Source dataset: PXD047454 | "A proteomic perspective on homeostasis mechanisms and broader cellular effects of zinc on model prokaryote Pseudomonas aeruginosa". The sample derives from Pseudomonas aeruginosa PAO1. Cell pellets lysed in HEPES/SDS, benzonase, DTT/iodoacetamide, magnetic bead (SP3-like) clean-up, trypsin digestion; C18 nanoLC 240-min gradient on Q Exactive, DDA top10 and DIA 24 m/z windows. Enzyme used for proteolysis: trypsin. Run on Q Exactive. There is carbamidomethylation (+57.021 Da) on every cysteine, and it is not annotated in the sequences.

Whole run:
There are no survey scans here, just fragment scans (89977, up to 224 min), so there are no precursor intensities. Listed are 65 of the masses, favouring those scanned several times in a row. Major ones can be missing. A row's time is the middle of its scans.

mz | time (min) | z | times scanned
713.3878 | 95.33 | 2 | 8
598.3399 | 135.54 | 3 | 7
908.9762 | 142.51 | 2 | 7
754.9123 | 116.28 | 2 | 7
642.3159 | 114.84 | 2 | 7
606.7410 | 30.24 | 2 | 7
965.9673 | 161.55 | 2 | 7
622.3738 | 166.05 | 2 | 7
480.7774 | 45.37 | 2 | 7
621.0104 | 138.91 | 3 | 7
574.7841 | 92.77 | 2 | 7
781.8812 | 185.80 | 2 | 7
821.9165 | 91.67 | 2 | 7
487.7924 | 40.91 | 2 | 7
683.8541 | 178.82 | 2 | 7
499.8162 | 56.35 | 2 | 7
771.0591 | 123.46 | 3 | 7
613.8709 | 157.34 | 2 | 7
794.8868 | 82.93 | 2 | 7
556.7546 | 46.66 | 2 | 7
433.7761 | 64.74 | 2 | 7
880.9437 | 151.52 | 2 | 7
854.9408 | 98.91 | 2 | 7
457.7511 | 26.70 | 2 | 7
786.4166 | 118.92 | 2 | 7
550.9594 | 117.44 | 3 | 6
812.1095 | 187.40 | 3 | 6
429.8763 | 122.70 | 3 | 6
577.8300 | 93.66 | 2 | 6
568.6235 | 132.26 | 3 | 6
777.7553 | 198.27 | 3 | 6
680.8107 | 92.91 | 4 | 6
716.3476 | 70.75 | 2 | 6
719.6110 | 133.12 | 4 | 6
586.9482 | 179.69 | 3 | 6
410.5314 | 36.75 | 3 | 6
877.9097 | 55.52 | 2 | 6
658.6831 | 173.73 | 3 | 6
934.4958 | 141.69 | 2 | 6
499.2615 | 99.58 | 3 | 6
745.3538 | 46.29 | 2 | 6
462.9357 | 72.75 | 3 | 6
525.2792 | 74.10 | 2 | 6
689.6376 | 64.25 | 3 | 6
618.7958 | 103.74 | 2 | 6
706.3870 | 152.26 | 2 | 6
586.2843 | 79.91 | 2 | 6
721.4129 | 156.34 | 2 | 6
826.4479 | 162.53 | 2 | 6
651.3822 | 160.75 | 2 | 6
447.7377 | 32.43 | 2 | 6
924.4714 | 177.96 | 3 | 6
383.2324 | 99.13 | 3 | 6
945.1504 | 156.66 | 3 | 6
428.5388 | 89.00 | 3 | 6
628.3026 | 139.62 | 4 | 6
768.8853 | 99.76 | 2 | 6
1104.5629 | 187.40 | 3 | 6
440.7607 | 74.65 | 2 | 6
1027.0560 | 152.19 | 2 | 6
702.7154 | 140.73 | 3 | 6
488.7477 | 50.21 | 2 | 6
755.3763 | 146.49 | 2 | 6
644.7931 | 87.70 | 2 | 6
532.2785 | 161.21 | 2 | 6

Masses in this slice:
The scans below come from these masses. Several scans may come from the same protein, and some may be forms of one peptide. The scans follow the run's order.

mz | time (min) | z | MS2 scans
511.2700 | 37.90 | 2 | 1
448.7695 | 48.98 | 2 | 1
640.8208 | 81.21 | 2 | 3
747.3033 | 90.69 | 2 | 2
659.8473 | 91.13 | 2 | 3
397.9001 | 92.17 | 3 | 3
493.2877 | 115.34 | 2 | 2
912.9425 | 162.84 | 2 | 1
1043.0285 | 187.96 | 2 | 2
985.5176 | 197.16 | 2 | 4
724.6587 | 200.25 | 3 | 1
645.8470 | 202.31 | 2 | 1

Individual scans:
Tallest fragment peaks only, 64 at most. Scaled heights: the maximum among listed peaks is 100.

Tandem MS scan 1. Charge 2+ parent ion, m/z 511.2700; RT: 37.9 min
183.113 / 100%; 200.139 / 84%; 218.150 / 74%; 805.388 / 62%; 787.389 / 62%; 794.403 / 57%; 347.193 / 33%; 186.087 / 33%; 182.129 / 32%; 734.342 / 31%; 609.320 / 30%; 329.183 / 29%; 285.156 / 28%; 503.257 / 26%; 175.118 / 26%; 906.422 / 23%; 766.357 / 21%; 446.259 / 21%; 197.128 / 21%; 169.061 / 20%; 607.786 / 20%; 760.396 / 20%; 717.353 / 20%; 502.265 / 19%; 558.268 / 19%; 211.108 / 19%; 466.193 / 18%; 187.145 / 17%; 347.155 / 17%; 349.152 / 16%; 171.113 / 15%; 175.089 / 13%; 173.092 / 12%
Sequence: QVGQYVEAK
Posterior probability: 99%
From: tRNA uridine(34) hydroxylase (trhO, Q9I583)
Explained peaks: 200.139 = a2; 218.150 = y2; 794.403 = y7; 347.193 = y3; 609.320 = y5; 329.183 = y3-H2O; 285.156 = b3; 446.259 = y4; 502.265 = prec-H2O^2; 558.268 = b5-H2O; 211.108 = b2-NH3; 349.152 = int(GQY)

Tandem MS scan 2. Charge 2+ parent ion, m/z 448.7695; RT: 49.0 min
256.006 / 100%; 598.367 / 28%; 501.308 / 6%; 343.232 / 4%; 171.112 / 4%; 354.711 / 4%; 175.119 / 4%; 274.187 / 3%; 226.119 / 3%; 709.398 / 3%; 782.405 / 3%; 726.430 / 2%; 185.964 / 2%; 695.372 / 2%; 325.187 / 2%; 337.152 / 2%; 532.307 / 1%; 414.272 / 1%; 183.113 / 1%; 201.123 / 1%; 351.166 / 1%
Sequence: GLQPQVVR
Posterior probability: 99%
From: Arsenate reductase (PA0950, Q9I508)
Explained peaks: 598.367 = y5; 501.308 = y4; 171.112 = b2; 175.119 = y1; 274.187 = y2; 709.398 = y6-NH3; 726.430 = y6; 325.187 = int(PQV)

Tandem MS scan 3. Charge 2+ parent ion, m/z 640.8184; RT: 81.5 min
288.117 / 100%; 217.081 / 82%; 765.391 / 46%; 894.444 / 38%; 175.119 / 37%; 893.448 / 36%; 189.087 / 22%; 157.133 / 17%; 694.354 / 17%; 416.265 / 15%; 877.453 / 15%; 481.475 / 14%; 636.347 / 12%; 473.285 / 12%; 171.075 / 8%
Sequence: unassigned

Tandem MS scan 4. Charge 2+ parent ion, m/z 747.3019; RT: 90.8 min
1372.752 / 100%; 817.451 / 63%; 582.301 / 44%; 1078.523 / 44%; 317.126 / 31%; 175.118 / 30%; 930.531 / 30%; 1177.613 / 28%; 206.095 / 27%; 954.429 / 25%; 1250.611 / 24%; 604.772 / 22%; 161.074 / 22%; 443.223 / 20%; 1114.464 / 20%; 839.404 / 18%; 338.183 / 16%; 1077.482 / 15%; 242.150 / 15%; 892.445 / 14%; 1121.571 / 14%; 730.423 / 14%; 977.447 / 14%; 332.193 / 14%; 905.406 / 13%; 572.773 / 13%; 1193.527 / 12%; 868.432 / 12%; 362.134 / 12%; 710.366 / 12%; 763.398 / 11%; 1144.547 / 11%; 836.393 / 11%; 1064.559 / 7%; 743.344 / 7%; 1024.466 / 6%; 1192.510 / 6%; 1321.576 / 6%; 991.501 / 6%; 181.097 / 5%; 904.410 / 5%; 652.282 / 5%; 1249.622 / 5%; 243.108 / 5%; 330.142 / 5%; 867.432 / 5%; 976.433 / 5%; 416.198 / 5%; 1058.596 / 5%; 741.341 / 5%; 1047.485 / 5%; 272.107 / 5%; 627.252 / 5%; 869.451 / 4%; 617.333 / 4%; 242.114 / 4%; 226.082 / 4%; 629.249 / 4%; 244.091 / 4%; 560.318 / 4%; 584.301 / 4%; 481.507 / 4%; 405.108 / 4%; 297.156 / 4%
Sequence: ESYCDEQPFYR
Posterior probability: 99%
From: tRNA uridine(34) hydroxylase (trhO, Q9I583)
Explained peaks: 582.301 = y4; 175.118 = y1; 954.429 = y7; 1114.464 = y8; 839.404 = y6; 338.183 = y2; 362.134 = b3-H2O; 710.366 = y5

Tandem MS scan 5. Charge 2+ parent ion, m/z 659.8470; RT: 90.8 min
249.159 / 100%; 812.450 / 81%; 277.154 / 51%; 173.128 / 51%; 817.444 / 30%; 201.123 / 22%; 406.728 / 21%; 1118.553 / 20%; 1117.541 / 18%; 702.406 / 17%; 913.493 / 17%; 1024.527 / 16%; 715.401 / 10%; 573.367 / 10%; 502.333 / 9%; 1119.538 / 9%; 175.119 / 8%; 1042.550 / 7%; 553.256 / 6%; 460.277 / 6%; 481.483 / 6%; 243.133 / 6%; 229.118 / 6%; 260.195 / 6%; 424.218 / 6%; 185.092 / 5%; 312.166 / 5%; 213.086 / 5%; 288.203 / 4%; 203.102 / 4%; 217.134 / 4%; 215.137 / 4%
Sequence: YLETPPSAAELK
Posterior probability: 99%
From: Arsenate reductase (PA0950, Q9I508)
Explained peaks: 249.159 = a2; 812.450 = y8; 277.154 = b2; 406.728 = y8^2; 913.493 = y9; 1024.527 = y10-H2O; 715.401 = y7; 1042.550 = y10; 553.256 = int(PPSAAE); 460.277 = y4; 243.133 = int(LE); 260.195 = y2; 424.218 = int(PPSAA); 185.092 = int(PS); 215.137 = int(LE-CO)

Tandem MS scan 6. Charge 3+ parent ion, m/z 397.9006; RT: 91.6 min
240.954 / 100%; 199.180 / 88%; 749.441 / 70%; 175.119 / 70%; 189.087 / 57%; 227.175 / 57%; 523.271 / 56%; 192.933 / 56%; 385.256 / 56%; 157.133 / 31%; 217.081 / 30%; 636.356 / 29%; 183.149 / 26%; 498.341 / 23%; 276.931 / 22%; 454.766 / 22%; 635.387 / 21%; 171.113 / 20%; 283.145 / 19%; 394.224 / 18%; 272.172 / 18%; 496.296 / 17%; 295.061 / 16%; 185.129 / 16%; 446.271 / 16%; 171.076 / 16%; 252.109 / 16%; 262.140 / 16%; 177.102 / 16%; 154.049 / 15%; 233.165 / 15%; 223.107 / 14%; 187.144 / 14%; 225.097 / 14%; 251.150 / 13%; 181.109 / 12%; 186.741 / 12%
Sequence: SELILLHNPR
Posterior probability: 99%
From: Arsenate reductase (PA0950, Q9I508)
Explained peaks: 749.441 = y6; 175.119 = y1; 189.087 = a2; 523.271 = y4; 217.081 = b2; 636.356 = y5; 272.172 = y2; 262.140 = y4^2

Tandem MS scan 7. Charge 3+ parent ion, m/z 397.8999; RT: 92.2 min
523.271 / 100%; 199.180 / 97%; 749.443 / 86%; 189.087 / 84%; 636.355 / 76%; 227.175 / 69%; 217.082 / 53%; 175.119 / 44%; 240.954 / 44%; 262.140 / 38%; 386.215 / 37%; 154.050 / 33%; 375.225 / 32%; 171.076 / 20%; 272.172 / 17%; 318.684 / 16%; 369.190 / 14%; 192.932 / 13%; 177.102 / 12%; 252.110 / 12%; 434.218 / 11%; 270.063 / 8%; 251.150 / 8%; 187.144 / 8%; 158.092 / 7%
The same precursor as scan 6. The peaks in common include that scan's b2, y1, y2, y4, y4^2, y5 and y6.
Sequence: SELILLHNPR
Posterior probability: 99%
From: Arsenate reductase (PA0950, Q9I508)
Explained peaks: 523.271 = y4; 199.180 = int(LI-CO); 749.443 = y6; 189.087 = a2; 636.355 = y5; 227.175 = int(LI); 217.082 = b2; 175.119 = y1; 262.140 = y4^2; 386.215 = y3; 375.225 = y6^2; 272.172 = y2; 318.684 = y5^2; 369.190 = y3-NH3; 252.110 = int(HN); 251.150 = int(LH); 158.092 = y1-NH3

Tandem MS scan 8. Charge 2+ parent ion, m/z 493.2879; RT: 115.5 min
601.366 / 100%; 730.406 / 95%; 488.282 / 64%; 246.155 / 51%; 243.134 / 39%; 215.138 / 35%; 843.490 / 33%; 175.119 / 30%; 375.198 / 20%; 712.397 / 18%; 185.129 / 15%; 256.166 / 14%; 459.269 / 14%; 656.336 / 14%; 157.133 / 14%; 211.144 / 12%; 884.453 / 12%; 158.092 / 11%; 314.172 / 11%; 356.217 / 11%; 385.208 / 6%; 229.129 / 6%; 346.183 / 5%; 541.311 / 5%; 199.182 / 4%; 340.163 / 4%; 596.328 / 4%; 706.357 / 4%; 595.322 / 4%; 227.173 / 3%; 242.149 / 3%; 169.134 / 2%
Sequence: AALELLEAR
Posterior probability: 99%
From: Arsenate reductase (PA0950, Q9I508)
Explained peaks: 601.366 = y5; 730.406 = y6; 488.282 = y4; 246.155 = y2; 243.134 = int(LE); 215.138 = int(LE-CO); 843.490 = y7; 175.119 = y1; 375.198 = y3; 712.397 = y6-H2O; 185.129 = int(AL); 256.166 = b3; 157.133 = int(AL-CO); 158.092 = y1-NH3; 314.172 = int(ALE); 356.217 = int(LEL); 385.208 = b4; 229.129 = y2-NH3; 199.182 = int(LL-CO); 227.173 = int(LL)

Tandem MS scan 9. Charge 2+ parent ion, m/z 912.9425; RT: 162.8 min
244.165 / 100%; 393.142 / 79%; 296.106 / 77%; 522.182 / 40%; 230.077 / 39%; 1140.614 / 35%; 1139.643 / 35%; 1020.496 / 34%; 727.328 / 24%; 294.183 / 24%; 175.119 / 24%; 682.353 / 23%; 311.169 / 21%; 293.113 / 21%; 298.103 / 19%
Sequence: NDYEVAIGTFEGAVDPK
Posterior probability: 80%
From: tRNA uridine(34) hydroxylase (trhO, Q9I583), if the peptide is right
Explained peaks: 244.165 = y2; 393.142 = b3; 522.182 = b4; 230.077 = b2; 1020.496 = y10; 293.113 = int(YE)

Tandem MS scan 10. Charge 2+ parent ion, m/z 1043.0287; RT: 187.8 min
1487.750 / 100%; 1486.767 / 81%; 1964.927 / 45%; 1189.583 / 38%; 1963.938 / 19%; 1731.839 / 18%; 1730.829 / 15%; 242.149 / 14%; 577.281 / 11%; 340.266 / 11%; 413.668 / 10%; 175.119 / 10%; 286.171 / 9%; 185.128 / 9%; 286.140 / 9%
Sequence: ALGLDEPSLGEEAIIEAMAR
Posterior probability: 90%
From: Arsenate reductase (PA0950, Q9I508)
Explained peaks: 1486.767 = y14; 1189.583 = y11; 1731.839 = y16 13C; 1730.829 = y16; 242.149 = b3; 577.281 = y5; 175.119 = y1; 185.128 = b2; 286.140 = int(GLD)

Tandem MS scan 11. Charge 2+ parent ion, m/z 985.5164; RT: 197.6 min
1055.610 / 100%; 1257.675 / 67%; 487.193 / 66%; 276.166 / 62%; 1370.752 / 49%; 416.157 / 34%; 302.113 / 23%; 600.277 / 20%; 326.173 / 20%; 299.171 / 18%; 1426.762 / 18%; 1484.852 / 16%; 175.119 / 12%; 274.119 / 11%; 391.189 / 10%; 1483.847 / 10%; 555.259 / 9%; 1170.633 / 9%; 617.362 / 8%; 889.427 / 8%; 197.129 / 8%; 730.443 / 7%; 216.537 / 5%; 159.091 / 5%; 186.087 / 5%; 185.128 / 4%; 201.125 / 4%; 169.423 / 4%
Sequence: DWNALISDPEVLLIDTR
Posterior probability: 99%
From: tRNA uridine(34) hydroxylase (trhO, Q9I583)
Explained peaks: 1055.610 = y9; 1257.675 = y11; 487.193 = b4; 276.166 = y2; 1370.752 = y12; 416.157 = b3; 302.113 = b2; 600.277 = b5; 326.173 = int(PEV); 299.171 = int(NAL); 1484.852 = y13 13C; 175.119 = y1; 274.119 = a2; 391.189 = y3; 1483.847 = y13; 1170.633 = y10; 617.362 = y5; 730.443 = y6; 159.091 = immonium W; 186.087 = int(NA); 185.128 = int(AL); 201.125 = int(IS)

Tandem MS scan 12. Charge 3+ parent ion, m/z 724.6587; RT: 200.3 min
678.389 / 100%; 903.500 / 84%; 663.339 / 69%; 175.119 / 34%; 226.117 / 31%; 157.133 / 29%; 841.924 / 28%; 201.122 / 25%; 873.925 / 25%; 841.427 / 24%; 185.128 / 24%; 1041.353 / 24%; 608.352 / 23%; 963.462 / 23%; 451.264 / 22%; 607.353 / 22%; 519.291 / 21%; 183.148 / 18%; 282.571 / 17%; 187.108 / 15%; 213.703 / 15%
Sequence: unknown

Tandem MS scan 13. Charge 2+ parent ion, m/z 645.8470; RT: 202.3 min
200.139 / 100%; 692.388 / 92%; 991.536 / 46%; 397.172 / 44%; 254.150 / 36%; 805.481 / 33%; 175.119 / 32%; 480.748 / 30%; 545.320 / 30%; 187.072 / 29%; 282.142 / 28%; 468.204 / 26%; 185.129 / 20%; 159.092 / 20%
Sequence: EGIDALFAWLR
Posterior probability: 99%
From: tRNA uridine(34) hydroxylase (trhO, Q9I583)
Explained peaks: 692.388 = y5; 991.536 = y8; 397.172 = b4-H2O; 805.481 = y6; 175.119 = y1; 545.320 = y4; 187.072 = b2; 282.142 = b3-H2O; 185.129 = int(AL); 159.092 = immonium W

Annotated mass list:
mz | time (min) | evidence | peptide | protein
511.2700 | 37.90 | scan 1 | QVGQYVEAK | trhO
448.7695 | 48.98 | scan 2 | GLQPQVVR | Arsenate reductase (Q9I508)
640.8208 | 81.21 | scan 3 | unknown | -
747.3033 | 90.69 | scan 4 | ESYCDEQPFYR | trhO
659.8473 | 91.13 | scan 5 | YLETPPSAAELK | Arsenate reductase (Q9I508)
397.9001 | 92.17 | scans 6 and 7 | SELILLHNPR | Arsenate reductase (Q9I508)
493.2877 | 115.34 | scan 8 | AALELLEAR | Arsenate reductase (Q9I508)
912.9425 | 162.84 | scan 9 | NDYEVAIGTFEGAVDPK (uncertain) | trhO, if the peptide is right
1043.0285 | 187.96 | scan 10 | ALGLDEPSLGEEAIIEAMAR | Arsenate reductase (Q9I508)
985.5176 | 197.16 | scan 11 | DWNALISDPEVLLIDTR | trhO
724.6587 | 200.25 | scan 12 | unknown | -
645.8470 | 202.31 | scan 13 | EGIDALFAWLR | trhO

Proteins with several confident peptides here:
- Scans 1, 4, 11 and 13: 4 peptides of tRNA uridine(34) hydroxylase (trhO, Q9I583). These scans cover residues 54-64, 76-86 and 108-133 of its 312 residues. Scan 9 may belong here too.
- Scans 2, 5, 6, 7, 8 and 10: 5 peptides of Arsenate reductase (PA0950, Q9I508). These scans cover residues 2-11, 17-45 and 68-87 of its 117 residues.